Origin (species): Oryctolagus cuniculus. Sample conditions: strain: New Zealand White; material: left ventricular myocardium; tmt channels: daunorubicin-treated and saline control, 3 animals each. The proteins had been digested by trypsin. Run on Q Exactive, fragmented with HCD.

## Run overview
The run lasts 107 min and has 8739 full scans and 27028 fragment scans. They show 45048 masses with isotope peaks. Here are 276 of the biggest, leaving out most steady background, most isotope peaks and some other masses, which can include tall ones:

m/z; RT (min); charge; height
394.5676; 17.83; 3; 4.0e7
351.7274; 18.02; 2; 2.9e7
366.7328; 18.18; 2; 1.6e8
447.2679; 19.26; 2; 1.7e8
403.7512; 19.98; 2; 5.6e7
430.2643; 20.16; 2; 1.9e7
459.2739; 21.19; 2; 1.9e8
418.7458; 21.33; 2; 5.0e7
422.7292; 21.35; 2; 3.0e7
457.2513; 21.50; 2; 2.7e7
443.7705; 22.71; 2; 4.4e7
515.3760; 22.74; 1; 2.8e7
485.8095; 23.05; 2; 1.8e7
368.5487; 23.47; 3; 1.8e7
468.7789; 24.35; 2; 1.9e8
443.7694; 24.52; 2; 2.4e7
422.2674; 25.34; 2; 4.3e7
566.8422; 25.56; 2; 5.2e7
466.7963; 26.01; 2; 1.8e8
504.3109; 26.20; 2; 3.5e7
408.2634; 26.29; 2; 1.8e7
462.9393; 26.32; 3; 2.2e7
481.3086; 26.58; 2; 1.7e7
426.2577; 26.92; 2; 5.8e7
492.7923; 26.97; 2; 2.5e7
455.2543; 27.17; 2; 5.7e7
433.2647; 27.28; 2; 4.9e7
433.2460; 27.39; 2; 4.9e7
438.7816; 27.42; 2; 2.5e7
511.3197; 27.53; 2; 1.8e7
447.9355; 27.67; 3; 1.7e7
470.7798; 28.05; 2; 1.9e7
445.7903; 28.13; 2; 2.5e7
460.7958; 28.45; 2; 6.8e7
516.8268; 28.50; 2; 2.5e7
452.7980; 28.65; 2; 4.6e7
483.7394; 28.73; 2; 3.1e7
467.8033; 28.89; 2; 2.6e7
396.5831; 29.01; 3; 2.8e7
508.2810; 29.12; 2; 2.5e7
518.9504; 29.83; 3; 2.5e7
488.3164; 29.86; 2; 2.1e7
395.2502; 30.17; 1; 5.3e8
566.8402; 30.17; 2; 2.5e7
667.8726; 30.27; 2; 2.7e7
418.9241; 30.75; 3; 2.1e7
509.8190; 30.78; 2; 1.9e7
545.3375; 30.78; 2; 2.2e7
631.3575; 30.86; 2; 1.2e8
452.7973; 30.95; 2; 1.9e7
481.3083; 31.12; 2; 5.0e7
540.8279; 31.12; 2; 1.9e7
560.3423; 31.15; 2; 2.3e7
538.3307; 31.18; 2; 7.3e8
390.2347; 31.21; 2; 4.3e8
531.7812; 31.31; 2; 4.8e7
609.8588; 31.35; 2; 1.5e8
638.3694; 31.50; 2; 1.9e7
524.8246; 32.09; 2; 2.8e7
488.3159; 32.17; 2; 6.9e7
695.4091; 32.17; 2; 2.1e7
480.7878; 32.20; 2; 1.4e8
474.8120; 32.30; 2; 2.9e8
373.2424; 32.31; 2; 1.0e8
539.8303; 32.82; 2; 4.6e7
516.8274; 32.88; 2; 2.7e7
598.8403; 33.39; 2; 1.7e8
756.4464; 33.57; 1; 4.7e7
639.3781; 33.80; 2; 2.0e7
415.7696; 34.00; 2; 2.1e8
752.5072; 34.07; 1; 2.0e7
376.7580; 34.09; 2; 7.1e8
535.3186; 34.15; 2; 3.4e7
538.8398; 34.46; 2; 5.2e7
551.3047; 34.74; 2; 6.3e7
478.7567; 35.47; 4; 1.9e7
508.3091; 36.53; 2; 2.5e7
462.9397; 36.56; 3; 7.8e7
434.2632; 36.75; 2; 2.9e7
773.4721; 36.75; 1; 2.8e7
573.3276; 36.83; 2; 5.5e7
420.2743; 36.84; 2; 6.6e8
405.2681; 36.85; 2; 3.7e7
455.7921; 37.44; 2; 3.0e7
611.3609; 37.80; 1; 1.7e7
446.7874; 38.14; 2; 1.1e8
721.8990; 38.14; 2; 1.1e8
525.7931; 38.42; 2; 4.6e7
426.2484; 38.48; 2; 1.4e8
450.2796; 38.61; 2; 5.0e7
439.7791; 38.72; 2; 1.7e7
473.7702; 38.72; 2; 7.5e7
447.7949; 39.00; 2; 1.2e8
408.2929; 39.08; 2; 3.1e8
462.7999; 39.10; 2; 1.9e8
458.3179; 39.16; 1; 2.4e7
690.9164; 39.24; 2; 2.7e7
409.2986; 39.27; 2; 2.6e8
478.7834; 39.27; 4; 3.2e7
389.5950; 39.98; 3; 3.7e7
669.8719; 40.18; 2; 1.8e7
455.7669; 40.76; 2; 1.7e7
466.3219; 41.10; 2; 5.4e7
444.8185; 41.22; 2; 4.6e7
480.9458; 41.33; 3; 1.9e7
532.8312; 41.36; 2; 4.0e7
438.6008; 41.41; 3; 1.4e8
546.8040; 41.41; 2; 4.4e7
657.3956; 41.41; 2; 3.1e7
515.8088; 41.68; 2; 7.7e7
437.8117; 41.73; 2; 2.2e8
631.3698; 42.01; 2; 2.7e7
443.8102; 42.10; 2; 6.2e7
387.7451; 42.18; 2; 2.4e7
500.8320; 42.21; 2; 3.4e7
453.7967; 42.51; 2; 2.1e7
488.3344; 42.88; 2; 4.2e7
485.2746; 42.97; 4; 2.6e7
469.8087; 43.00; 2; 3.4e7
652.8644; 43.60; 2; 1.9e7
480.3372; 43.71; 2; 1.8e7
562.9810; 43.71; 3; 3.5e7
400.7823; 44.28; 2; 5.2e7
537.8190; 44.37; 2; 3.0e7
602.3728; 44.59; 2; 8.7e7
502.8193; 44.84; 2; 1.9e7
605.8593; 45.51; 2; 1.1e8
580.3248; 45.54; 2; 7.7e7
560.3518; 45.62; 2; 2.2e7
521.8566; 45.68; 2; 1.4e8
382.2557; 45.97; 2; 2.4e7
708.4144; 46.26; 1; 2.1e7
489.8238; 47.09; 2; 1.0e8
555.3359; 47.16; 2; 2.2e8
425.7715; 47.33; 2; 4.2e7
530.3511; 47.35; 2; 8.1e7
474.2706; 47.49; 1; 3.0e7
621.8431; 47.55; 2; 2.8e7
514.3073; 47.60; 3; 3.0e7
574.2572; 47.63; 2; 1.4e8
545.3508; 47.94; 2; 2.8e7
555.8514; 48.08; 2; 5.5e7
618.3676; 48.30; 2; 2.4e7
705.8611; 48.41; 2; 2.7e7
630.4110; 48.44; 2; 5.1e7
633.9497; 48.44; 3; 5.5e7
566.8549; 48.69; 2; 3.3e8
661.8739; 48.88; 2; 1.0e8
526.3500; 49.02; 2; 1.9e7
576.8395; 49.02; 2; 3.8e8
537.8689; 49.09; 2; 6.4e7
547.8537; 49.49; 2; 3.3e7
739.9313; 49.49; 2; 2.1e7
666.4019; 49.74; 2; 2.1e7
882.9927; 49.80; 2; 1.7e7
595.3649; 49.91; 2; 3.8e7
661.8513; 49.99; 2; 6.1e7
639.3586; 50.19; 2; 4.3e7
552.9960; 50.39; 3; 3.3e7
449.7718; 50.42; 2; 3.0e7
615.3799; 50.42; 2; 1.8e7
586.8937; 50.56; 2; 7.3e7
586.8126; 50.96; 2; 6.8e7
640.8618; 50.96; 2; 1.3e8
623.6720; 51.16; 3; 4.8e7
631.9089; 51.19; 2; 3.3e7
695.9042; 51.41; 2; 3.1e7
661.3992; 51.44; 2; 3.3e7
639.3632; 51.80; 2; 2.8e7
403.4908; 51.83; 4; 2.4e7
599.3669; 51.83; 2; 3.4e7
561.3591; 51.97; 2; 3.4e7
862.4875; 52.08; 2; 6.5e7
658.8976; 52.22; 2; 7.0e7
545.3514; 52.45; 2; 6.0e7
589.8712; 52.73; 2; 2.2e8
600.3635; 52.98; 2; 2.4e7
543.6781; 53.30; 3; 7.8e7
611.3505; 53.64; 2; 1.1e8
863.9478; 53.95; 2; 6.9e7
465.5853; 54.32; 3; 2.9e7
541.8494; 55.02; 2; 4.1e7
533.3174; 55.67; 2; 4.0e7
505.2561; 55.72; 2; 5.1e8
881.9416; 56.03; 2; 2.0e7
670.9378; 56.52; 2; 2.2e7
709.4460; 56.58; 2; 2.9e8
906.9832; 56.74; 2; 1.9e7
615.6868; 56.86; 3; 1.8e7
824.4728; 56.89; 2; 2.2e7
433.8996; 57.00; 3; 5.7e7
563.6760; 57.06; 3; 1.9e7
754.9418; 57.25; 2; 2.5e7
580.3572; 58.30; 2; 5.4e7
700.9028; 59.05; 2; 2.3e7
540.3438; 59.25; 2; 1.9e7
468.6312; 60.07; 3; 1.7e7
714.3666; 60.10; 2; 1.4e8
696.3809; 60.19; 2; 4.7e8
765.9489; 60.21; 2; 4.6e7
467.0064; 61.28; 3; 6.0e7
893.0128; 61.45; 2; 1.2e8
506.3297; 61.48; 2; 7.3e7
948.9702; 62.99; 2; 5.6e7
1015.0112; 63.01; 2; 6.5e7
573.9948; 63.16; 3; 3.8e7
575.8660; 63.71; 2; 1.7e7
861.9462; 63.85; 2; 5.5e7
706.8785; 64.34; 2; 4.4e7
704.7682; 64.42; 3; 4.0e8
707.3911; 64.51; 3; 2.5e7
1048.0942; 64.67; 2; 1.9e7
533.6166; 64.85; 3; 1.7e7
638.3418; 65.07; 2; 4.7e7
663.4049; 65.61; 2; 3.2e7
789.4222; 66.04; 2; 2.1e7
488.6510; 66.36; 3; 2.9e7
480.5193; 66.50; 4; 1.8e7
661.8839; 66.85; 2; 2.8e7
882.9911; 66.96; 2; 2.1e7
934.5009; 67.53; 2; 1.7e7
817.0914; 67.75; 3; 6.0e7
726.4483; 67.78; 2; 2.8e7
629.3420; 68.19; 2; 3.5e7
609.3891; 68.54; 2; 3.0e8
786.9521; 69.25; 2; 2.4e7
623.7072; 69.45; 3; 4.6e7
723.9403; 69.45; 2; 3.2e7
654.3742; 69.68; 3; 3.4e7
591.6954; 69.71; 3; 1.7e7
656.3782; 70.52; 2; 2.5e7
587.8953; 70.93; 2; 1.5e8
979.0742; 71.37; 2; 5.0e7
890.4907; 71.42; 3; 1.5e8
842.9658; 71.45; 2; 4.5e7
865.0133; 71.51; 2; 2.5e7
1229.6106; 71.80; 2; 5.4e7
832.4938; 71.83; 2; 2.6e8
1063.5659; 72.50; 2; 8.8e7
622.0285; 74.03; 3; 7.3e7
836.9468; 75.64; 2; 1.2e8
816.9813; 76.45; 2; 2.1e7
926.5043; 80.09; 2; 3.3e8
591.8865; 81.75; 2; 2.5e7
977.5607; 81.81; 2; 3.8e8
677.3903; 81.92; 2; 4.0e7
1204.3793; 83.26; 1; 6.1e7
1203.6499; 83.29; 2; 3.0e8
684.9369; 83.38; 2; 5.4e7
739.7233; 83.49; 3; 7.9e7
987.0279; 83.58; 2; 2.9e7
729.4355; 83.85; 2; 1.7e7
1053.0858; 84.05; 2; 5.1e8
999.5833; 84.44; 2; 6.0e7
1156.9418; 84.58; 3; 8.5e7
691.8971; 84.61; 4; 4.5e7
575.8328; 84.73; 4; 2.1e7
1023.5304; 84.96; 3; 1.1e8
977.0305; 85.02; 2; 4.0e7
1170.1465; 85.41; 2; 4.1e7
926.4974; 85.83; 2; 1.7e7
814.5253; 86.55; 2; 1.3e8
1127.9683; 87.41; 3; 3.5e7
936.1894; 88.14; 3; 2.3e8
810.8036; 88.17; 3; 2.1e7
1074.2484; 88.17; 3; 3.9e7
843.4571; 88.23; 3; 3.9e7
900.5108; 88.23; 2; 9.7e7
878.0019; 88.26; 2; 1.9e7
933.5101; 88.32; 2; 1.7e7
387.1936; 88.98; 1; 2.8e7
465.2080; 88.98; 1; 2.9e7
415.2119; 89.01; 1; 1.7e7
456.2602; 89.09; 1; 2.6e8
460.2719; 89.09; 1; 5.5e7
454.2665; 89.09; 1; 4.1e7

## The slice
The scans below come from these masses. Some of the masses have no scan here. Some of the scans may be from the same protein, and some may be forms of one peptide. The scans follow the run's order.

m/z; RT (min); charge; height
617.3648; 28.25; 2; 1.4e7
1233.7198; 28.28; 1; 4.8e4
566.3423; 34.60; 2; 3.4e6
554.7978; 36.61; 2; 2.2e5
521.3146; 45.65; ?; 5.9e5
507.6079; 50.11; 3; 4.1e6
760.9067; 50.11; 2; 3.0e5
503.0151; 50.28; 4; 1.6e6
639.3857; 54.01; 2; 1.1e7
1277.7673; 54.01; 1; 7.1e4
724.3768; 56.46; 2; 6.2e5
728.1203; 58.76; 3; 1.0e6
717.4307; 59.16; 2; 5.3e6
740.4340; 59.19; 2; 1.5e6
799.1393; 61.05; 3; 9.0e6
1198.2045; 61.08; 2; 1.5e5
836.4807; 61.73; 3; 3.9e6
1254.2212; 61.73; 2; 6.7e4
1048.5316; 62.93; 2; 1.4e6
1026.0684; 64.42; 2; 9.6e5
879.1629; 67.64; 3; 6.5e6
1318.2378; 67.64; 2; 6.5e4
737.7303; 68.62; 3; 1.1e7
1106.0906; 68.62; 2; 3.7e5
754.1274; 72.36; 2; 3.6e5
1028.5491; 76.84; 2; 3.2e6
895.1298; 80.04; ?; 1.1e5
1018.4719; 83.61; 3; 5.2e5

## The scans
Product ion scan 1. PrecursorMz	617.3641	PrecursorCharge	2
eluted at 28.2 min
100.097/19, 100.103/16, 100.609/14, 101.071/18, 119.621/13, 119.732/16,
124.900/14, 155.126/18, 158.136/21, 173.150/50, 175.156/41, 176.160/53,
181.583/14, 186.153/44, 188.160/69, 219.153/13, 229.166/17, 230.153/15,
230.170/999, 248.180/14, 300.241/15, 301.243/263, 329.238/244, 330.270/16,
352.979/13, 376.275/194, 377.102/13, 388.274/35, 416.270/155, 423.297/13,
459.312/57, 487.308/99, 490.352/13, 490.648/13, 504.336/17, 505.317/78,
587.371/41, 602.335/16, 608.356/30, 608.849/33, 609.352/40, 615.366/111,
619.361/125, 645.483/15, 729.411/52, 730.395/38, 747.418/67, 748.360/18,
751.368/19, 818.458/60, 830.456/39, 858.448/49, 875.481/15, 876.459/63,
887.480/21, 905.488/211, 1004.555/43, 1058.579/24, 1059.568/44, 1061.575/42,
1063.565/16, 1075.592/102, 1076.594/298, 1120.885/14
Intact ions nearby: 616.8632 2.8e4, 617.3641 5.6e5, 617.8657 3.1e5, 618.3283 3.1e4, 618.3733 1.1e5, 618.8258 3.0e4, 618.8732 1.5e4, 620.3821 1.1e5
Shortlist: {"(+229.16)-VSAQNEK(+229.16)": "99%"}
Source protein: Titin (Q28733)
What each peak is:
  230.170 intact tag
  301.243 a1
  329.238 b1
  905.488 y6
  376.275 y1
  416.270 b2
  619.361 y3
  615.366 b4
  487.308 b3
  505.317 y2
  747.418 y4
  818.458 y5
  459.312 a3
  729.411 b5
  858.448 b6
  587.371 a4
  609.352 precursor-NH3++ iso1
  830.456 a6
  730.395 y4-NH3
  388.274 a2
  608.849 precursor-NH3++
  608.356 precursor-H2O++
  887.480 y6-H2O
  101.071 imm(Q)
  602.335 y3-NH3

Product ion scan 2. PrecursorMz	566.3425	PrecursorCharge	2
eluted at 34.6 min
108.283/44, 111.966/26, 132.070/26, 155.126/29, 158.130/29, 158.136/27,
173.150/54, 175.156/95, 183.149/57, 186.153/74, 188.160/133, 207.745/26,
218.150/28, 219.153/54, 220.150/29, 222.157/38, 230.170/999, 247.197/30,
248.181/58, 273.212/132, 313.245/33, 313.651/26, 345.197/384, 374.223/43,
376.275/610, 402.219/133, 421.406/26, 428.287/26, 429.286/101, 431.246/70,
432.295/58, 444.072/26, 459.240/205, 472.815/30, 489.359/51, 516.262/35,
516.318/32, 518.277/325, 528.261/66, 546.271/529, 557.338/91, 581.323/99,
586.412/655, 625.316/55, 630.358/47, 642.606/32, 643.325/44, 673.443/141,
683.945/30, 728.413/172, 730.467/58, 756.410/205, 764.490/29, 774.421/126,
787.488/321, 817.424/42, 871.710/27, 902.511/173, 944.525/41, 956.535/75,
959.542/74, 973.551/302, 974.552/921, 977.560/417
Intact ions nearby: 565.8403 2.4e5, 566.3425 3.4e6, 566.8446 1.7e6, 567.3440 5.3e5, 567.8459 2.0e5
Shortlist: {"(+229.16)-DGGSPIK(+229.16)": "99%"}
Source protein: Titin (Q28733)
What each peak is:
  230.170 intact tag
  586.412 y3
  376.275 y1
  546.271 b4
  345.197 b1
  518.277 a4
  787.488 y6
  756.410 b6
  459.240 b3
  728.413 a6
  673.443 y4
  402.219 b2
  557.338 precursor-H2O++
  431.246 a3
  528.261 b4-H2O
  730.467 y5
  625.316 b5-H2O
  489.359 y2
  643.325 b5
  374.223 a2

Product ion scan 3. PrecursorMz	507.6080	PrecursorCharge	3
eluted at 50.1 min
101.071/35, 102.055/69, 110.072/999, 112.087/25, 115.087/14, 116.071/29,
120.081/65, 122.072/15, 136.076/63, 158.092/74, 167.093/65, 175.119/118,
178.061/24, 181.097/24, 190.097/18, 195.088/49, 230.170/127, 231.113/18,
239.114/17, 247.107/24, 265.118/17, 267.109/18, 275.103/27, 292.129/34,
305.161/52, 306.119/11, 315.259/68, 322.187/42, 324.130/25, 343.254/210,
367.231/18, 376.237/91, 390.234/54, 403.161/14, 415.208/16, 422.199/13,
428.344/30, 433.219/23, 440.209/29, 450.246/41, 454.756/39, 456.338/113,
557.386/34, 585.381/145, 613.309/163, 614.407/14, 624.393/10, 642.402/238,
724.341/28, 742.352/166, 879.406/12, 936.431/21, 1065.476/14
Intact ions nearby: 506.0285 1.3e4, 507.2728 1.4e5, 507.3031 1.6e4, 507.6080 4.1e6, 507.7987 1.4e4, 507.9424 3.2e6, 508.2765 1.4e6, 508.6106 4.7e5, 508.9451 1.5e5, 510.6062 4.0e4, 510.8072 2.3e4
Shortlist: {"(+229.16)-LIEGHEYQFR": "99%"}
Source protein: Titin (Q28733)
What each peak is:
  110.072 imm(H)
  642.402 b4
  343.254 b1
  742.352 y5
  613.309 y4
  585.381 b3
  230.170 intact tag
  175.119 y1
  456.338 b2
  158.092 y1-NH3
  102.055 imm(E)
  315.259 a1
  167.093 int GH-CO
  120.081 imm(F)
  136.076 imm(Y)
  390.234 b5++
  305.161 y2-NH3
  195.088 int GH
  322.187 y2
  450.246 y3
  454.756 b6++
  101.071 imm(Q)
  292.129 int YQ
  557.386 a3
  428.344 a2
  440.209 y6++
  724.341 y5-H2O
  112.087 imm(R-NH3)
  324.130 int EGH
  433.219 y3-NH3
  936.431 y7
  267.109 int HE
  239.114 int HE-CO
  1065.476 y8
  614.407 a4
  879.406 y6
  306.119 int EGH-H2O
  624.393 b4-H2O

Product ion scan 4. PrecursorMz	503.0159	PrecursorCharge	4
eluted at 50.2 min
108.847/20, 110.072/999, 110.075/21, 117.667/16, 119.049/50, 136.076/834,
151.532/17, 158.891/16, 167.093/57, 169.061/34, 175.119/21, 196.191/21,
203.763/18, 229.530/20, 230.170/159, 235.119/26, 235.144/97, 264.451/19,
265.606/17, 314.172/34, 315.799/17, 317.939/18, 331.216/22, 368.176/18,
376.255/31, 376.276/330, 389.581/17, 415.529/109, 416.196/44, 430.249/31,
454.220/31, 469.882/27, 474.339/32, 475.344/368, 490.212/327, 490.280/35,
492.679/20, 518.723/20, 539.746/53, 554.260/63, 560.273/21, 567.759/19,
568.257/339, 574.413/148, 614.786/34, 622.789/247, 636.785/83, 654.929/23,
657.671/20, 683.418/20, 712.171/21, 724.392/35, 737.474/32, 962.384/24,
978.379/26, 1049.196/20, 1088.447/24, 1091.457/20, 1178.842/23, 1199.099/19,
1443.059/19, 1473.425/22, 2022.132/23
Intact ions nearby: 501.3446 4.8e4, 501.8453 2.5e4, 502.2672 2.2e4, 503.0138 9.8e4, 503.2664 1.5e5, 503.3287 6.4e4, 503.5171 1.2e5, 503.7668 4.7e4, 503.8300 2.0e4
Shortlist: {"(+229.16)-EAC(+45.99)REDVGHYVVK(+229.16)": "99%"}
Source protein: Titin (Q28733)
What each peak is:
  110.072 imm(H)
  136.076 imm(Y)
  475.344 y2
  568.257 b8++
  376.276 y1
  490.212 b6++
  230.170 intact tag
  574.413 y3
  636.785 b9++
  539.746 b7++
  737.474 y4
  430.249 b2
  962.384 b6-NH3
  331.216 a1
  368.176 b4++

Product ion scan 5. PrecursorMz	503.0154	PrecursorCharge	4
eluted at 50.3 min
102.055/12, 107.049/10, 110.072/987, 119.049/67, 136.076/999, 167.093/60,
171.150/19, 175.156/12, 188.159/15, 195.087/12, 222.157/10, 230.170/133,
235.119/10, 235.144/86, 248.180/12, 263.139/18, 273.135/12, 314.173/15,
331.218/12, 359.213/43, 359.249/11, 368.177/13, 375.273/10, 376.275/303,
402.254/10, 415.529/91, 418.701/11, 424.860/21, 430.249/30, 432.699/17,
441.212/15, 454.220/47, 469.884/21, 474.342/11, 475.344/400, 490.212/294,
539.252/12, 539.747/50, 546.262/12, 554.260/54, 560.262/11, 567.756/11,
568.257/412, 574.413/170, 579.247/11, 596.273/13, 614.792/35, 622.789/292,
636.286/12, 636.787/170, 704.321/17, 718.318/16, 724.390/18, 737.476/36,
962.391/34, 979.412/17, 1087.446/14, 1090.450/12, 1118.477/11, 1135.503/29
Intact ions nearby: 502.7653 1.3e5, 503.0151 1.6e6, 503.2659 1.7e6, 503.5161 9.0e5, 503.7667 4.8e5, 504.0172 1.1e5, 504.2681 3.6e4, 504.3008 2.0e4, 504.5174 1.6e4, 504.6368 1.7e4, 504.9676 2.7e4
The same precursor as scan 4 and at about the same time. Shared peaks include scan 4's b6++, b7++, b8++, b9++, y1, y2, y3 and y4.
Shortlist: {"(+229.16)-EAC(+45.99)REDVGHYVVK(+229.16)": "99%"}
Source protein: Titin (Q28733)
What each peak is:
  136.076 imm(Y)
  110.072 imm(H)
  568.257 b8++
  475.344 y2
  376.275 y1
  490.212 b6++
  574.413 y3
  636.787 b9++
  230.170 intact tag
  235.144 int YV-CO
  167.093 int GH-CO
  539.747 b7++
  359.213 b1
  737.476 y4
  962.391 b6-NH3
  430.249 b2
  1135.503 b8
  424.860 b9+++
  263.139 int YV
  979.412 b6
  432.699 b5++
  718.318 b10++
  368.177 b4++
  102.055 imm(E)
  195.087 int GH
  331.218 a1
  1118.477 b8-NH3
  579.247 b3
  359.249 y1-NH3
  402.254 a2

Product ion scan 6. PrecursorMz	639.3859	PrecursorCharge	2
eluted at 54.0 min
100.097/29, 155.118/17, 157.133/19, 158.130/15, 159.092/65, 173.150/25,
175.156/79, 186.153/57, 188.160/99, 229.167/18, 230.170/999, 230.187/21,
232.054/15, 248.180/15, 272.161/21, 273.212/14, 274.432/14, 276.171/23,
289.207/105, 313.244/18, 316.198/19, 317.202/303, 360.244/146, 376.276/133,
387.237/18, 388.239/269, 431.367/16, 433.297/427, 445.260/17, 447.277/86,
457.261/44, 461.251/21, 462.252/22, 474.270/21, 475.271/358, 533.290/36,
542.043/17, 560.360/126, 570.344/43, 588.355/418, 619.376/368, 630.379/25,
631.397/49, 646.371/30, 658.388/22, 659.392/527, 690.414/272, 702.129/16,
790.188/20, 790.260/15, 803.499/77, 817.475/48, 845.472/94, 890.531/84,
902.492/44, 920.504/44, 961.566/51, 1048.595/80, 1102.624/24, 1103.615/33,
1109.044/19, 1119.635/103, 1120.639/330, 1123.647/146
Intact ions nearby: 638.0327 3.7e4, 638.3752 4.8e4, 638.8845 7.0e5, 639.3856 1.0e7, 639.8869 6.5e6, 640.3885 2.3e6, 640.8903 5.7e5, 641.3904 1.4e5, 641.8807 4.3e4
Shortlist: {"(+229.16)-SASLAWGK(+229.16)": "99%"}
Source protein: Titin (Q28733)
What each peak is:
  230.170 intact tag
  659.392 b5
  433.297 y2
  588.355 b4
  619.376 y3
  475.271 b3
  317.202 b1
  690.414 y4
  388.239 b2
  360.244 a2
  376.276 y1
  560.360 a4
  289.207 a1
  845.472 b6
  447.277 a3
  890.531 y6
  803.499 y5
  159.092 imm(W)
  961.566 y7
  631.397 a5
  817.475 a6
  457.261 b3-H2O
  902.492 b7
  570.344 b4-H2O
  630.379 precursor-H2O++
  272.161 int ASL

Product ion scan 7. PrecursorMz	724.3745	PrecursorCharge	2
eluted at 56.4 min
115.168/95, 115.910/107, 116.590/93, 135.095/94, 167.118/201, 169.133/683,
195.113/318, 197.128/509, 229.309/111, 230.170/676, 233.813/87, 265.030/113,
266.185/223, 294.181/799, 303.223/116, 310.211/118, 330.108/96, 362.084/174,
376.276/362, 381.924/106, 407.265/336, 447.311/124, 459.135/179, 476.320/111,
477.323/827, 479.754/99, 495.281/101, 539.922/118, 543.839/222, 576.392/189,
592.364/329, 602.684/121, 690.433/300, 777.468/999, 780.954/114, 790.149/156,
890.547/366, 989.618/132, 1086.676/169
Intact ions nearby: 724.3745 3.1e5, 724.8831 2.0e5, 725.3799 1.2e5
Shortlist: {"C(+45.99)DPPVISNVTK(+229.16)": "90%"}
Source protein: Titin (Q28733)
What each peak is:
  777.468 y5
  477.323 y2
  294.181 int PPV
  169.133 int PV-CO
  230.170 intact tag
  197.128 int PV
  890.547 y6
  376.276 y1
  407.265 int PPVI
  592.364 y9++
  195.113 int PP
  690.433 y4
  543.839 y8++
  167.118 int PP-CO
  576.392 y3
  459.135 b4
  362.084 b3
  1086.676 y8
  989.618 y7
  310.211 int PVI
  265.030 b2

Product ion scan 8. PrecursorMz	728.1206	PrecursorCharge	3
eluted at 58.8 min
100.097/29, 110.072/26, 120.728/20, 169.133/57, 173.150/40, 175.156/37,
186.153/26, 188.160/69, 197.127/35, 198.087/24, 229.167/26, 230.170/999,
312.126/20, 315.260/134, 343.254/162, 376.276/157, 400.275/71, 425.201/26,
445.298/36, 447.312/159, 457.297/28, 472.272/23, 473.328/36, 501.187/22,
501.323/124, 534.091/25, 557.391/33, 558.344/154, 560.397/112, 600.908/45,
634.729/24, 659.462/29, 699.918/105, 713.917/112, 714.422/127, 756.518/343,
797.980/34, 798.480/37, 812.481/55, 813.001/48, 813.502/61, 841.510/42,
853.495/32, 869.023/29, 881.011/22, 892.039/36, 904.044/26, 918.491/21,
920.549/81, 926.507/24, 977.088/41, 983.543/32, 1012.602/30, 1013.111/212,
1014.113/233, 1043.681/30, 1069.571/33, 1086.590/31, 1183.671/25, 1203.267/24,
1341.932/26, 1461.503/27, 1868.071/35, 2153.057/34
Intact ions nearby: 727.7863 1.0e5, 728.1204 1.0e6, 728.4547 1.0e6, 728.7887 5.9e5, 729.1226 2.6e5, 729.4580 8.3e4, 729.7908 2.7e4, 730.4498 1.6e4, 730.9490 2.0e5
Shortlist: {"(+229.16)-IGTGPPTESK(+229.16)PVIAK(+229.16)": "99%"}
Source protein: Titin (Q28733)
What each peak is:
  230.170 intact tag
  756.518 y5
  343.254 b1
  447.312 y2
  376.276 y1
  558.344 b4
  315.260 a1
  714.422 b10++ iso1
  501.323 b3
  713.917 b10++
  560.397 y3
  920.549 y14++
  400.275 b2
  813.502 y11++ iso1
  169.133 int PV-CO
  813.001 y11++
  600.908 y7++
  841.510 y12++
  445.298 int SK(+229.16)
  892.039 y13++
  473.328 a3
  197.127 int PV
  557.391 y6++
  1069.571 b9
  853.495 b7
  659.462 y4
  425.201 int PPTE
  904.044 b14++

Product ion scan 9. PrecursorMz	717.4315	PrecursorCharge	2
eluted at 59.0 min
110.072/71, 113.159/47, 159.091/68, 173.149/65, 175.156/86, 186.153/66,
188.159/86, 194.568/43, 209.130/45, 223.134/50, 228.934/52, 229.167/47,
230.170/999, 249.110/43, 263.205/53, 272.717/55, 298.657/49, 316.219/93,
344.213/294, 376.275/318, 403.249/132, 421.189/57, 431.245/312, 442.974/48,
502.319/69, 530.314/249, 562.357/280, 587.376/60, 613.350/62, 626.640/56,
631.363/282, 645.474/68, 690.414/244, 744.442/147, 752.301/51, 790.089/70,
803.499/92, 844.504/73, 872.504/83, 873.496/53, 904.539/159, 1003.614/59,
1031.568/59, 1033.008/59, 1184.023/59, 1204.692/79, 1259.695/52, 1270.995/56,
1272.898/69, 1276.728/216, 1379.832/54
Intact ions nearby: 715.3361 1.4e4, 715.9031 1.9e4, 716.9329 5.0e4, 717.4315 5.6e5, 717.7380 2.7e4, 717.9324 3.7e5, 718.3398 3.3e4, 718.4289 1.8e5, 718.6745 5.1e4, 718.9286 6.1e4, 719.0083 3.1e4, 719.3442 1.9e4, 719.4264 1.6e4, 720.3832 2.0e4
Shortlist: {"(+229.16)-NSVTLQWK(+229.16)": "99%"}
Source protein: Titin (Q28733)
What each peak is:
  230.170 intact tag
  376.275 y1
  431.245 b2
  344.213 b1
  631.363 b4
  562.357 y2
  530.314 b3
  690.414 y3
  904.539 y5
  744.442 b5
  403.249 a2
  316.219 a1
  803.499 y4
  872.504 b6
  844.504 a6
  159.091 imm(W)
  613.350 b4-H2O
  1003.614 y6

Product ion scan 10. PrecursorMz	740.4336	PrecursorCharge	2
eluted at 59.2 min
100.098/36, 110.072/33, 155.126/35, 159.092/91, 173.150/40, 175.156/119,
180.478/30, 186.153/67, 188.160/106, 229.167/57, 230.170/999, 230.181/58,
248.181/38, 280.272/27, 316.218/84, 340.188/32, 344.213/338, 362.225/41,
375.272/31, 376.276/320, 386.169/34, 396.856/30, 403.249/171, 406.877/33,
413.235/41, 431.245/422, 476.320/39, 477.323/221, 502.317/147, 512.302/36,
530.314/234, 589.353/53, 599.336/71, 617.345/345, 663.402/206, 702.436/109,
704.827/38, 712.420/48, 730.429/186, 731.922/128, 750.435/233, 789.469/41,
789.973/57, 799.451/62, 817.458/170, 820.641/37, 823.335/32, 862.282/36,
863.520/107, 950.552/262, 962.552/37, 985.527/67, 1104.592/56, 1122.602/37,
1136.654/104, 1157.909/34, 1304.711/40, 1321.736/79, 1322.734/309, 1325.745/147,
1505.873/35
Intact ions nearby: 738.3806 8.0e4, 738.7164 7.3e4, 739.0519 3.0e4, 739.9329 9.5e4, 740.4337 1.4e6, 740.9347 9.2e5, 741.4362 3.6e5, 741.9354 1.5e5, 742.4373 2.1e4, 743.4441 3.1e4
Shortlist: {"(+229.16)-NSVSLSWTK(+229.16)": "99%"}
Source protein: Titin (Q28733)
What each peak is:
  230.170 intact tag
  431.245 b2
  617.345 b4
  344.213 b1
  376.276 y1
  950.552 y6
  530.314 b3
  750.435 y4
  477.323 y2
  663.402 y3
  730.429 b5
  403.249 a2
  817.458 b6
  502.317 a3
  731.922 precursor-NH3++
  702.436 a5
  863.520 y5
  1136.654 y8
  159.092 imm(W)
  316.218 a1
  599.336 b4-H2O
  985.527 b7-H2O
  799.451 b6-H2O
  1104.592 b8
  589.353 a4
  712.420 b5-H2O
  789.469 a6
  413.235 b2-H2O
  512.302 b3-H2O

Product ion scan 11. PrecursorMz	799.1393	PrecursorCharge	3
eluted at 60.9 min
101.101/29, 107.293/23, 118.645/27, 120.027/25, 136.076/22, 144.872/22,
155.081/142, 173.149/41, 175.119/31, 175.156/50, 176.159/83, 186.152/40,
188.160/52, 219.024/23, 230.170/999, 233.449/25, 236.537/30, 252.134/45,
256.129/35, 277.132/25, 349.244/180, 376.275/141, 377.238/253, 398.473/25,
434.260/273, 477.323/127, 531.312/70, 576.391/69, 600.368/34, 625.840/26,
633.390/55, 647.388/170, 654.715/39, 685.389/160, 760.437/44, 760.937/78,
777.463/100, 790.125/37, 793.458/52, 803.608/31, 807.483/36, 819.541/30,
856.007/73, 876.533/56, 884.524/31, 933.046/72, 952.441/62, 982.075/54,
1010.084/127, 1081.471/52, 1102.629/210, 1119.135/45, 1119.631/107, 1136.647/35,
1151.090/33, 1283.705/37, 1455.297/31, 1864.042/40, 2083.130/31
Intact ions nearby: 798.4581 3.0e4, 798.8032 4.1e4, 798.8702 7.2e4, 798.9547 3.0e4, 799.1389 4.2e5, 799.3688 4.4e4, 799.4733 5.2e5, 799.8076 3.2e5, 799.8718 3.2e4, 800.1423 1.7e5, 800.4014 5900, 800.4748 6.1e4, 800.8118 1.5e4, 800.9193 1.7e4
Shortlist: {"(+229.16)-FGPPGPPGK(+229.16)PEVSNVTK(+229.16)": "99%"}
Source protein: Titin (Q28733)
What each peak is:
  230.170 intact tag
  434.260 b2
  377.238 b1
  1102.629 y8
  349.244 a1
  647.388 b9++
  685.389 b5
  155.081 int GP
  376.275 y1
  477.323 y2
  1010.084 y16++
  777.463 y5
  760.937 b11++ iso1
  856.007 y12++
  933.046 y14++
  531.312 b3
  576.391 y3
  876.533 y6
  793.458 precursor-NH3+++
  252.134 int GPP
  760.437 b11++
  654.715 y15+++
  807.483 y11++
  884.524 y13++

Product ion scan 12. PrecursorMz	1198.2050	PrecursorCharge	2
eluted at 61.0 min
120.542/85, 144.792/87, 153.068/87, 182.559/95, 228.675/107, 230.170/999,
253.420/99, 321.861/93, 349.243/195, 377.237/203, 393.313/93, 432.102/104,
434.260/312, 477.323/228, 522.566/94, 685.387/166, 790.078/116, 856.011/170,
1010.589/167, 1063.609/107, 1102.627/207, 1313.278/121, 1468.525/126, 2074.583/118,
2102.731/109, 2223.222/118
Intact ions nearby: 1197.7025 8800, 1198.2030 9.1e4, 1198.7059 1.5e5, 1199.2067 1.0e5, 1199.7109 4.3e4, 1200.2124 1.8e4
Same neutral mass as scan 11, in a different charge state and at about the same time. The peaks in common include scan 11's b1, b2, b5, y2, y8 and y12++.
Shortlist: {"(+229.16)-FGPPGPPGK(+229.16)PEVSNVTK(+229.16)": "90%"}
Source protein: Titin (Q28733)
What each peak is:
  230.170 intact tag
  434.260 b2
  477.323 y2
  1102.627 y8
  377.237 b1
  349.243 a1
  856.011 y12++
  685.387 b5

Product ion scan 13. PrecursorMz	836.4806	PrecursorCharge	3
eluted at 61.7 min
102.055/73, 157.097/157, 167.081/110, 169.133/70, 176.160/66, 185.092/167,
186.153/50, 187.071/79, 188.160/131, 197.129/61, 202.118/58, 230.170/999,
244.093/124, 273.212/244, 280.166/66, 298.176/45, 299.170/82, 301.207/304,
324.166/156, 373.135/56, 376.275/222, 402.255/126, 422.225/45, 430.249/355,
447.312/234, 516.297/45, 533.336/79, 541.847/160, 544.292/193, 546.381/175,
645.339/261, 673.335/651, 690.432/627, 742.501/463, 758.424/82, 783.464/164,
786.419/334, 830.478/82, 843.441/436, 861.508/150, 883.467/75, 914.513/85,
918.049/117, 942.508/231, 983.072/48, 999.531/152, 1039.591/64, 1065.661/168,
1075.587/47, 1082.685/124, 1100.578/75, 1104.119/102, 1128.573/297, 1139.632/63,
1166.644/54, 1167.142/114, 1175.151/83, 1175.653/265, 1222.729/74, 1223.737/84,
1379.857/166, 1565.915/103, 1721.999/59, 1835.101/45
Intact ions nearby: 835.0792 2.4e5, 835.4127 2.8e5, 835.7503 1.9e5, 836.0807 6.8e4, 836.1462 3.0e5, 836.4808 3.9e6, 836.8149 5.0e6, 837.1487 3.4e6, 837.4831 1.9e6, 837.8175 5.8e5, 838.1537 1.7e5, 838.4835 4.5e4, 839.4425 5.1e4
Shortlist: {"(+229.16)-AENEIGVGEPSLPSRPVVAK(+229.16)": "99%"}
Source protein: Titin (Q28733)
What each peak is:
  230.170 intact tag
  673.335 b4
  690.432 y11++
  742.501 y5
  843.441 b6
  430.249 b2
  786.419 b5
  301.207 b1
  1128.573 b9
  645.339 a4
  273.212 a1
  447.312 y2
  942.508 b7
  376.275 y1
  544.292 b3
  546.381 y3
  1065.661 y8-NH3
  185.092 int PS
  1379.857 y11
  783.464 y13++
  541.847 y8++
  157.097 int GV
  999.531 b8
  861.508 y15++
  402.255 a2
  244.093 int EN
  1082.685 y8
  918.049 y16++
  167.081 int PS-H2O
  1565.915 y13
  1104.119 y19++
  914.513 a7
  758.424 a5
  830.478 precursor-H2O+++
  533.336 y8-NH3++
  187.071 int GE
  883.467 b15++
  1100.578 a9
  102.055 imm(E)
  169.133 int PV-CO
  280.166 int PSL-H2O
  1039.591 y18++
  197.129 int PV
  1721.999 y15
  373.135 int ENE
  298.176 int PSL
  516.297 a3
  1835.101 y16

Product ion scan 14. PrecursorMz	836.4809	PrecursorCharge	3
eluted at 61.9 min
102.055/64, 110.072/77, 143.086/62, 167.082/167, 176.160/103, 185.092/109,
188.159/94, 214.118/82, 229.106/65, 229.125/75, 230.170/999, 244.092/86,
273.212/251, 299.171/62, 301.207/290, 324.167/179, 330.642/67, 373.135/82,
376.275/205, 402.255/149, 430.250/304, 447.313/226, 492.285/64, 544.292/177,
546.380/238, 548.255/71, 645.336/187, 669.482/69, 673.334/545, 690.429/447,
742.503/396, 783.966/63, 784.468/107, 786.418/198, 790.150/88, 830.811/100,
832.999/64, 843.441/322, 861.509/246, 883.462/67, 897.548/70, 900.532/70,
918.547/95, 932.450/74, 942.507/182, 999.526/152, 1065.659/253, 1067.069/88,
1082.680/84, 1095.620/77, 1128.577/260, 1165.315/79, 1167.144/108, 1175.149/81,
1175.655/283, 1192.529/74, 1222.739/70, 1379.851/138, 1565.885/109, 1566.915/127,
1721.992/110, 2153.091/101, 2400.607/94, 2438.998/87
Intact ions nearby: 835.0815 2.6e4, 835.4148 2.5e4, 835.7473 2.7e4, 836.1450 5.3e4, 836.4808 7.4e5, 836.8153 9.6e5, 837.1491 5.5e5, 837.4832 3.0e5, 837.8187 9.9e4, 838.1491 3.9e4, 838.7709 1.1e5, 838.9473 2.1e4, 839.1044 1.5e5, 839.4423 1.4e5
Same precursor as scan 13 and at about the same time. Recurring here: scan 13's y1, y2, y3, y5, y8, y11, y11++ and y15++.
Shortlist: {"(+229.16)-AENEIGVGEPSLPSRPVVAK(+229.16)": "99%"}
Source protein: Titin (Q28733)
What each peak is:
  230.170 intact tag
  673.334 b4
  690.429 y11++
  742.503 y5
  843.441 b6
  430.250 b2
  301.207 b1
  1128.577 b9
  1065.659 y8-NH3
  273.212 a1
  861.509 y15++
  546.380 y3
  447.313 y2
  376.275 y1
  786.418 b5
  645.336 a4
  942.507 b7
  544.292 b3
  167.082 int PS-H2O
  999.526 b8
  402.255 a2
  1379.851 y11
  185.092 int PS
  244.092 int EN
  1082.680 y8
  214.118 int GVG
  373.135 int ENE
  883.462 b15++
  832.999 y14++
  102.055 imm(E)

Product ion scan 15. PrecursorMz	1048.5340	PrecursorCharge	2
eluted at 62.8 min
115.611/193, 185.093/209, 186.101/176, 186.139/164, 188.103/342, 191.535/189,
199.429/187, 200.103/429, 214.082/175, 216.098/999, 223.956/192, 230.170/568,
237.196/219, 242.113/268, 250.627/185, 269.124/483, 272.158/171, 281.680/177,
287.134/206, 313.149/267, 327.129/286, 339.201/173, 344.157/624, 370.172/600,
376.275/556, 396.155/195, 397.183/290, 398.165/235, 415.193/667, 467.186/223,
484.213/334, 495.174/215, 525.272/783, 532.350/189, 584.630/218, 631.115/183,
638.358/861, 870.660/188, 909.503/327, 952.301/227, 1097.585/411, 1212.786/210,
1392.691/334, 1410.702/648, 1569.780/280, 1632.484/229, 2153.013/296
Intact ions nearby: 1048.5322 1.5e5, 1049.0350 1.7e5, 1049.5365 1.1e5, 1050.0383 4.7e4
Shortlist: {"NTAGAISAPSESTGTIIC(+45.99)K(+229.16)": "99%"}
Source protein: Titin (Q28733)
What each peak is:
  216.098 b2
  638.358 y3
  525.272 y2
  415.193 b5
  1410.702 y11
  344.157 b4
  230.170 intact tag
  376.275 y1
  269.124 b3-H2O
  200.103 int AGA
  1097.585 y8
  188.103 a2
  1392.691 y11-H2O
  909.503 y6
  397.183 b5-H2O
  327.129 b4-NH3
  398.165 b5-NH3
  185.093 int PS
  287.134 b3
  272.158 int AIS

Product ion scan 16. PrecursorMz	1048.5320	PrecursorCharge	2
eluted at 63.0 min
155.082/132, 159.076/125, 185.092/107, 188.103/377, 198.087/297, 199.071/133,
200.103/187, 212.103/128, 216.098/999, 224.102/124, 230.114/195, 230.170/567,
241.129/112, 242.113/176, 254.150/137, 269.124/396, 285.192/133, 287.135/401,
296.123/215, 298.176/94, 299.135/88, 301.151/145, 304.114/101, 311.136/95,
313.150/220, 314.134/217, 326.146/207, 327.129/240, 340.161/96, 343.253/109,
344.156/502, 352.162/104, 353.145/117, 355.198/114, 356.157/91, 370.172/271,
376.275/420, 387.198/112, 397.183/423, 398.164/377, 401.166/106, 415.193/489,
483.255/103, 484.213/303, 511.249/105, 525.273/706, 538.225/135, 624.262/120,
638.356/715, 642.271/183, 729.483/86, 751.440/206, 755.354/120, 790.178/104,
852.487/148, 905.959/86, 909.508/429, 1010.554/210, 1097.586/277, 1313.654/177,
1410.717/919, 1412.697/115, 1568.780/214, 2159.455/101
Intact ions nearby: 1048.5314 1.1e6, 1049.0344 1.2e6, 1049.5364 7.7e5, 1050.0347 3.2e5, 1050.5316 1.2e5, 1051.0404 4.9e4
The same precursor as scan 15 and at about the same time. Shared peaks include scan 15's b4, b5, y1, y2, y3, y6, y8 and y11.
Shortlist: {"NTAGAISAPSESTGTIIC(+45.99)K(+229.16)": "99%"}
Source protein: Titin (Q28733)
What each peak is:
  216.098 b2
  1410.717 y11
  638.356 y3
  525.273 y2
  230.170 intact tag
  344.156 b4
  415.193 b5
  909.508 y6
  397.183 b5-H2O
  376.275 y1
  287.135 b3
  269.124 b3-H2O
  188.103 a2
  398.164 b5-NH3
  198.087 b2-H2O
  1097.586 y8
  327.129 b4-NH3
  314.134 int PSE
  296.123 int PSE-H2O
  1568.780 y13
  1010.554 y7
  326.146 b4-H2O
  751.440 y4
  230.114 int TAG
  200.103 int AGA
  1313.654 y10
  852.487 y5
  301.151 int TAGA
  199.071 b2-NH3
  212.103 int TAG-H2O
  159.076 int SA
  387.198 a5
  185.092 int PS
  401.166 int PSES
  511.249 b6-NH3
  304.114 int SES

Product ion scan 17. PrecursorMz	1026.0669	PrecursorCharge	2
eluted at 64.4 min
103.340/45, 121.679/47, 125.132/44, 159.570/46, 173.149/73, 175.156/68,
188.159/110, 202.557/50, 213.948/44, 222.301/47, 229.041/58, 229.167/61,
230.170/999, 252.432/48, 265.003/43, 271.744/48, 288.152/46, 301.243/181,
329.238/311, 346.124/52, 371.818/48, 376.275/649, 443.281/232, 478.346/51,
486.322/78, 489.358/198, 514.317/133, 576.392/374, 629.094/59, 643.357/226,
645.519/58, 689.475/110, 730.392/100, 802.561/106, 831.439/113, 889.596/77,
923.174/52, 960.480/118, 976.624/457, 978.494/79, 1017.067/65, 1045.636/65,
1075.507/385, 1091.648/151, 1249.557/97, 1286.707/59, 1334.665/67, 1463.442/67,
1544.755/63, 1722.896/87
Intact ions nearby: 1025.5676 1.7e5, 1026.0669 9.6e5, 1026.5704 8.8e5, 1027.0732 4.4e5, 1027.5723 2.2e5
Shortlist: {"(+229.16)-VNAESTEN(+0.98)SSLLSIK(+229.16)": "99%"}
Source protein: Titin (Q28733)
What each peak is:
  230.170 intact tag
  376.275 y1
  976.624 y7
  1075.507 b8
  576.392 y3
  329.238 b1
  443.281 b2
  643.357 b4
  489.358 y2
  301.243 a1
  1091.648 y8
  514.317 b3
  960.480 b7
  831.439 b6
  689.475 y4
  802.561 y5
  730.392 b5
  1722.896 y14
  486.322 a3
  889.596 y6
  1017.067 precursor-H2O++
  1544.755 b13-H2O
  346.124 int TEN(+0.98)
  288.152 int SSL

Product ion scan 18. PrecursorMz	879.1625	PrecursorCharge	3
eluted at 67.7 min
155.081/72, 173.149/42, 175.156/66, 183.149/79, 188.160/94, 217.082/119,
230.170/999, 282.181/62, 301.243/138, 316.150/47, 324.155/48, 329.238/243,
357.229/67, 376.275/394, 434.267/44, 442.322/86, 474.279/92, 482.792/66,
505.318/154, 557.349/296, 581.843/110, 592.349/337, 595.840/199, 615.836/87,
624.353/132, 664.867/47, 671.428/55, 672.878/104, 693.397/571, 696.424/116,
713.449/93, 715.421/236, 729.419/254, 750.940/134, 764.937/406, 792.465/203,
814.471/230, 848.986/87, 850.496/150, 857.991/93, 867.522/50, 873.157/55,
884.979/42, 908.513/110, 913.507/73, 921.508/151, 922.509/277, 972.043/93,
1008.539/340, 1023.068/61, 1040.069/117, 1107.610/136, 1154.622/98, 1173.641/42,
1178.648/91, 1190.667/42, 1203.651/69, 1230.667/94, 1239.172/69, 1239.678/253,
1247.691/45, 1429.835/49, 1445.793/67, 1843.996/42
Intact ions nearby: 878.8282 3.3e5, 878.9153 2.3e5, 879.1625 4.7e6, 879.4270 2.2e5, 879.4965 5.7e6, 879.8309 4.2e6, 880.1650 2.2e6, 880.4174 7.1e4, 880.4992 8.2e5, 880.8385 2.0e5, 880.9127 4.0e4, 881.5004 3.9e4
Shortlist: {"(+229.16)-VLDRPGPPEGPLAVSEVTSEK(+229.16)": "99%"}
Source protein: Titin (Q28733)
What each peak is:
  230.170 intact tag
  693.397 y4
  764.937 b13++
  376.275 y1
  1008.539 y7
  592.349 y3
  557.349 b3
  922.509 b16++
  729.419 b12++
  329.238 b1
  814.471 b14++
  792.465 y5
  595.840 b9++
  505.318 y2
  921.508 y6
  850.496 b6-NH3
  301.243 a1
  1107.610 y8
  624.353 b10++
  217.082 int SE
  1040.069 y18++
  696.424 b4-NH3
  672.878 b11++
  1230.667 b10-NH3
  972.043 b17++
  713.449 b4
  857.991 b15++
  474.279 b7-NH3++
  1178.648 y9
  615.836 b10-NH3++
  848.986 b15-H2O++
  442.322 b2
  155.081 int PG
  1445.793 y12
  357.229 b4++
  482.792 b7++
  282.181 int PLA
  873.157 precursor-H2O+++
  867.522 b6
  324.155 int PPE
  316.150 int VSE
  1247.691 b10
  434.267 b6++
  1173.641 b9-NH3
  1190.667 b9
  884.979 y15++
  1843.996 b16

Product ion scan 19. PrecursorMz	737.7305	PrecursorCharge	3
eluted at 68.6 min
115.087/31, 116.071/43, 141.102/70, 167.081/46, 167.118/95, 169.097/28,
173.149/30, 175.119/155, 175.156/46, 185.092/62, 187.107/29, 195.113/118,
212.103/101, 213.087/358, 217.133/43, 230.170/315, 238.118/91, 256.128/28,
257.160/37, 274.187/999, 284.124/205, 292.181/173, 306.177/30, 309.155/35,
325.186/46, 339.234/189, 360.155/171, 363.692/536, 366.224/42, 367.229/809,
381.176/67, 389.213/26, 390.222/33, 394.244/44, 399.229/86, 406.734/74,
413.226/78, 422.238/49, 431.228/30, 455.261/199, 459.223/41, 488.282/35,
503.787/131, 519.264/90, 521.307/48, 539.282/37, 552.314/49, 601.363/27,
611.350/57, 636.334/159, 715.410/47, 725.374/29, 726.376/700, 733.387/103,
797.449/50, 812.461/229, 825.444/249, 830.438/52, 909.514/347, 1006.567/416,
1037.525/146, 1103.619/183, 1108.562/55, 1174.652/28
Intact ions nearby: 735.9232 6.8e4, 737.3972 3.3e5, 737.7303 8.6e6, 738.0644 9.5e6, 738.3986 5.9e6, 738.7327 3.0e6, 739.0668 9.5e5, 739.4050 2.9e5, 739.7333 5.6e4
Shortlist: {"(+229.16)-HPFDVPDAPPPPNIVDVR": "99%"}
Source protein: Titin (Q28733)
What each peak is:
  274.187 y2
  367.229 b1
  726.376 b4
  363.692 b4++
  1006.567 y9
  213.087 int PD
  909.514 y8
  230.170 intact tag
  825.444 b5
  812.461 y7
  284.124 int PDA
  455.261 y8++
  339.234 a1
  1103.619 y10
  292.181 y5-H2O++
  360.155 int PFD
  636.334 y12-H2O++
  175.119 y1
  1037.525 b7
  503.787 y9++
  195.113 y3++
  212.103 int PN
  519.264 b7++
  413.226 b5++
  406.734 y7++
  141.102 int AP-CO
  381.176 int PDAP
  185.092 int PD-CO
  611.350 b3
  1108.562 b8
  797.449 a5
  422.238 int PPNI
  552.314 y10++
  521.307 int PPNIV
  715.410 y6
  325.186 int PNI
  459.223 int PFDV
  257.160 y2-NH3
  539.282 int PNIVD
  309.155 int PPN
  488.282 y4
  306.177 b3++
  1174.652 y11
  169.097 int AP
  601.363 y5
  389.213 y3

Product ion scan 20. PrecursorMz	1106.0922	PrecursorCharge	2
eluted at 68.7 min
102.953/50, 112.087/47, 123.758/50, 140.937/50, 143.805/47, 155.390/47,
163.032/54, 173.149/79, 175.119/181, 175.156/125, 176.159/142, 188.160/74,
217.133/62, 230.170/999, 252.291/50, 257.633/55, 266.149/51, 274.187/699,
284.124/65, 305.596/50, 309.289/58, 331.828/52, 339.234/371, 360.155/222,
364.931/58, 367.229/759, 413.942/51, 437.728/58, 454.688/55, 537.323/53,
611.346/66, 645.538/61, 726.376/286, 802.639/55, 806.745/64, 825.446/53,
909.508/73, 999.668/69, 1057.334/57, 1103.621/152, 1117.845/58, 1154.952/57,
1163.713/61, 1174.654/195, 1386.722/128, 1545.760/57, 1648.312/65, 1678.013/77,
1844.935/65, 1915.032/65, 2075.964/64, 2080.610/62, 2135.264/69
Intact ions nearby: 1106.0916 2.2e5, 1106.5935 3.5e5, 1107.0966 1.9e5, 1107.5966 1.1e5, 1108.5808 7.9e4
The same neutral mass as scan 19, at another charge and at about the same time. Shared peaks include scan 19's b3, b4, b5, y1, y2, y8, y10 and y11.
Shortlist: {"(+229.16)-HPFDVPDAPPPPNIVDVR": "99%"}
Source protein: Titin (Q28733)
What each peak is:
  230.170 intact tag
  367.229 b1
  274.187 y2
  339.234 a1
  726.376 b4
  360.155 int PFD
  1174.654 y11
  175.119 y1
  1103.621 y10
  1386.722 y13
  909.508 y8
  611.346 b3
  284.124 int PDA
  1844.935 y17
  825.446 b5
  266.149 int APP
  112.087 imm(R-NH3)

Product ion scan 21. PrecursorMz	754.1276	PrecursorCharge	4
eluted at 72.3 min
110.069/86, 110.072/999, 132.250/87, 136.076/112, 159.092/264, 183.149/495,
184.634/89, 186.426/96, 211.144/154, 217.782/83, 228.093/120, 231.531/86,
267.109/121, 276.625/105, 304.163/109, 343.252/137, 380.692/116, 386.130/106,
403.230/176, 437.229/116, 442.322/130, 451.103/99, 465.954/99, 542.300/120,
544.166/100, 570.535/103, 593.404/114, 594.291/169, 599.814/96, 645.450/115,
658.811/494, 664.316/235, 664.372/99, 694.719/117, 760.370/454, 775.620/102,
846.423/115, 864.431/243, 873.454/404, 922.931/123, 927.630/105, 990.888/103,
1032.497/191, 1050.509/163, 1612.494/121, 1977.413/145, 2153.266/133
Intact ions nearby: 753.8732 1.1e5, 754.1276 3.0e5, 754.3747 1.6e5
Shortlist: {"(+229.16)-DSMTISWHEPLSDGGSPILGYHVER selected as M+1": "90%"}
Source protein: Titin (Q28733)
What each peak is:
  110.072 imm(H)
  183.149 int PL-CO
  658.811 b9++
  760.370 y6
  873.454 y7
  159.092 imm(W)
  864.431 b6
  664.316 b4
  1032.497 b7-H2O
  403.230 y3
  594.291 b8++
  1050.509 b7
  211.144 int PL
  267.109 int HE
  542.300 y9++
  380.692 y6++
  437.229 y7++
  846.423 b6-H2O
  136.076 imm(Y)
  304.163 y2

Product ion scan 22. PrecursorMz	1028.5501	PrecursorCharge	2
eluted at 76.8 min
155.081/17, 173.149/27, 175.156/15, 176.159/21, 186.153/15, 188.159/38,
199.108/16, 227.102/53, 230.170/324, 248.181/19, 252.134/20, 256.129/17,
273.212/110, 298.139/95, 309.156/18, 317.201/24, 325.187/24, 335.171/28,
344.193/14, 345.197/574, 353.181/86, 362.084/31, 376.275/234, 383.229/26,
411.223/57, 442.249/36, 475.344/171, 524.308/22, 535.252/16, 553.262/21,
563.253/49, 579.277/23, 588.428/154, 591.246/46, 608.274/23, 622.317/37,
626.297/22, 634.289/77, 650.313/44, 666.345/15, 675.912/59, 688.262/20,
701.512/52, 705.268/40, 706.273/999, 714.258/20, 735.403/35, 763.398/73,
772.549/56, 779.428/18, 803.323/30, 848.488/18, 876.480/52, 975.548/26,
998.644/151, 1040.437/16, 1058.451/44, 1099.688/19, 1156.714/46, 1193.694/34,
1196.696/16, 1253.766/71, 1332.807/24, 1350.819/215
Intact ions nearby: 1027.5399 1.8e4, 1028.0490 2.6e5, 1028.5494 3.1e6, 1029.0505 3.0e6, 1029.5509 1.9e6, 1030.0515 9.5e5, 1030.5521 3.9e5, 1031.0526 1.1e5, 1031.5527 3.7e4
Shortlist: {"(+229.16)-DPC(+45.99)DPPGTPEAIIVK(+229.16)": "99%"}
Source protein: Titin (Q28733)
What each peak is:
  706.273 b4
  345.197 b1
  230.170 intact tag
  376.275 y1
  1350.819 y11
  475.344 y2
  588.428 y3
  998.644 y7
  298.139 int PEA
  353.181 int PPGT
  1253.766 y10
  675.912 y11++
  411.223 int PEAI
  772.549 y5
  227.102 int PE
  701.512 y4
  563.253 a3
  591.246 b3
  1156.714 y9
  1058.451 b8
  442.249 b2
  362.084 int PC(+45.99)D
  803.323 b5
  317.201 a1
  1332.807 y11-H2O
  579.277 int PPGTPE
  524.308 int PEAII
  553.262 int PGTPEA
  252.134 int PPG
  688.262 b4-H2O
  1099.688 y8
  256.129 int PGT
  155.081 int PG
  1040.437 b8-H2O
  199.108 int TP

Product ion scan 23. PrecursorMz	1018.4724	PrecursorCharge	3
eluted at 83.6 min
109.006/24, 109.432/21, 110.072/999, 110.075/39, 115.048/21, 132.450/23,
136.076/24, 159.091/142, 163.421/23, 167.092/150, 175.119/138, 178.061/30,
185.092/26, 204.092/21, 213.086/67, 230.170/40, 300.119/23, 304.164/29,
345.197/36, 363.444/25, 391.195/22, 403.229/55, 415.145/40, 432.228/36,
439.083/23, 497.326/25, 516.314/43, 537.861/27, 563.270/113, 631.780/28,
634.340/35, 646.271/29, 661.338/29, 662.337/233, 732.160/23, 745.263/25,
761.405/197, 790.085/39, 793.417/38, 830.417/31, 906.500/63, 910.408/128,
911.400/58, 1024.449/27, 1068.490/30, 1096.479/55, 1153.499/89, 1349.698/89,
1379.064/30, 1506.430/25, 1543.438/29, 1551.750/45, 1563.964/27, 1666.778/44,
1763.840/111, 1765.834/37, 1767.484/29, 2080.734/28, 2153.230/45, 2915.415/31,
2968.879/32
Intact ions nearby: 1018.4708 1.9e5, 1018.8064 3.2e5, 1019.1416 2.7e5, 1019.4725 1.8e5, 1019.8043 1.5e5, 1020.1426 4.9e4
Shortlist: {"(+229.16)-DSMVVC(+45.99)WGHPDSDGGSEIINYIVER": "99%"}
Source protein: Titin (Q28733)
What each peak is:
  110.072 imm(H)
  662.337 b4
  761.405 b5
  159.091 imm(W)
  175.119 y1
  910.408 b6
  563.270 b3
  1763.840 y16
  1153.499 b8
  1349.698 y12
  213.086 int PD
  906.500 y7
  403.229 y3
  1096.479 b7
  1551.750 y14
  1666.778 y15
  516.314 y4
  230.170 intact tag
  415.145 int PDSD
  793.417 y6
  345.197 b1
  432.228 b2
  634.340 a4
  1068.490 a7
  304.164 y2
  185.092 int PD-CO
  136.076 imm(Y)
  300.119 int PDS
  391.195 int INY

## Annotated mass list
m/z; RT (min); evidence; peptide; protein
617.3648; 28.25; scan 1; (+229.16)-VSAQNEK(+229.16); Titin (Q28733)
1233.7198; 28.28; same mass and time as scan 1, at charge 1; (+229.16)-VSAQNEK(+229.16); Titin (Q28733)
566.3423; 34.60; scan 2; (+229.16)-DGGSPIK(+229.16); Titin (Q28733)
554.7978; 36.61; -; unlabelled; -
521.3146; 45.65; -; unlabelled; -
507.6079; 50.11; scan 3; (+229.16)-LIEGHEYQFR; Titin (Q28733)
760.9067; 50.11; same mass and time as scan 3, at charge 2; (+229.16)-LIEGHEYQFR; Titin (Q28733)
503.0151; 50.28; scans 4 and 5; (+229.16)-EAC(+45.99)REDVGHYVVK(+229.16); Titin (Q28733)
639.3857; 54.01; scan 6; (+229.16)-SASLAWGK(+229.16); Titin (Q28733)
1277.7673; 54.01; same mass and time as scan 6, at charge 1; (+229.16)-SASLAWGK(+229.16); Titin (Q28733)
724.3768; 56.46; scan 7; C(+45.99)DPPVISNVTK(+229.16); Titin (Q28733)
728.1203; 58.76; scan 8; (+229.16)-IGTGPPTESK(+229.16)PVIAK(+229.16); Titin (Q28733)
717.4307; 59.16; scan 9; (+229.16)-NSVTLQWK(+229.16); Titin (Q28733)
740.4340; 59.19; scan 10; (+229.16)-NSVSLSWTK(+229.16); Titin (Q28733)
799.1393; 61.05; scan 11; (+229.16)-FGPPGPPGK(+229.16)PEVSNVTK(+229.16); Titin (Q28733)
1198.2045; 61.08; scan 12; (+229.16)-FGPPGPPGK(+229.16)PEVSNVTK(+229.16); Titin (Q28733)
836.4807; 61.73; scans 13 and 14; (+229.16)-AENEIGVGEPSLPSRPVVAK(+229.16); Titin (Q28733)
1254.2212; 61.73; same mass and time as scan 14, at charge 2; (+229.16)-AENEIGVGEPSLPSRPVVAK(+229.16); Titin (Q28733)
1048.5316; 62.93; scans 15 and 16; NTAGAISAPSESTGTIIC(+45.99)K(+229.16); Titin (Q28733)
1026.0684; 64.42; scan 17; (+229.16)-VNAESTEN(+0.98)SSLLSIK(+229.16); Titin (Q28733)
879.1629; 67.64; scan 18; (+229.16)-VLDRPGPPEGPLAVSEVTSEK(+229.16); Titin (Q28733)
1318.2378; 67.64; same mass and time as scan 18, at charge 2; (+229.16)-VLDRPGPPEGPLAVSEVTSEK(+229.16); Titin (Q28733)
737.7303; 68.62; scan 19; (+229.16)-HPFDVPDAPPPPNIVDVR; Titin (Q28733)
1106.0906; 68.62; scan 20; (+229.16)-HPFDVPDAPPPPNIVDVR; Titin (Q28733)
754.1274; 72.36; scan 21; (+229.16)-DSMTISWHEPLSDGGSPILGYHVER selected as M+1; Titin (Q28733)
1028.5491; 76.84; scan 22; (+229.16)-DPC(+45.99)DPPGTPEAIIVK(+229.16); Titin (Q28733)
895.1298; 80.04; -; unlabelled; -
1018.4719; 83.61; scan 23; (+229.16)-DSMVVC(+45.99)WGHPDSDGGSEIINYIVER; Titin (Q28733)

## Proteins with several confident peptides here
- Scans 1, 2, 3, 4, 5, 6, 7, 8, 9, 10, 11, 12, 13, 14, 15, 16, 17, 18, 19, 20, 21, 22 and 23: 18 peptides of Titin (Q28733). These scans cover residues 308-322, 404-423, 1384-1393, 1423-1433, 2103-2120, 2284-2302, 2431-2437, 2501-2517, 2620-2627, 3205-3229, 3483-3503, 3601-3625, 4053-4059, 4126-4153, 4385-4392, 5077-5085 and 5451-5465 of its 6875 residues.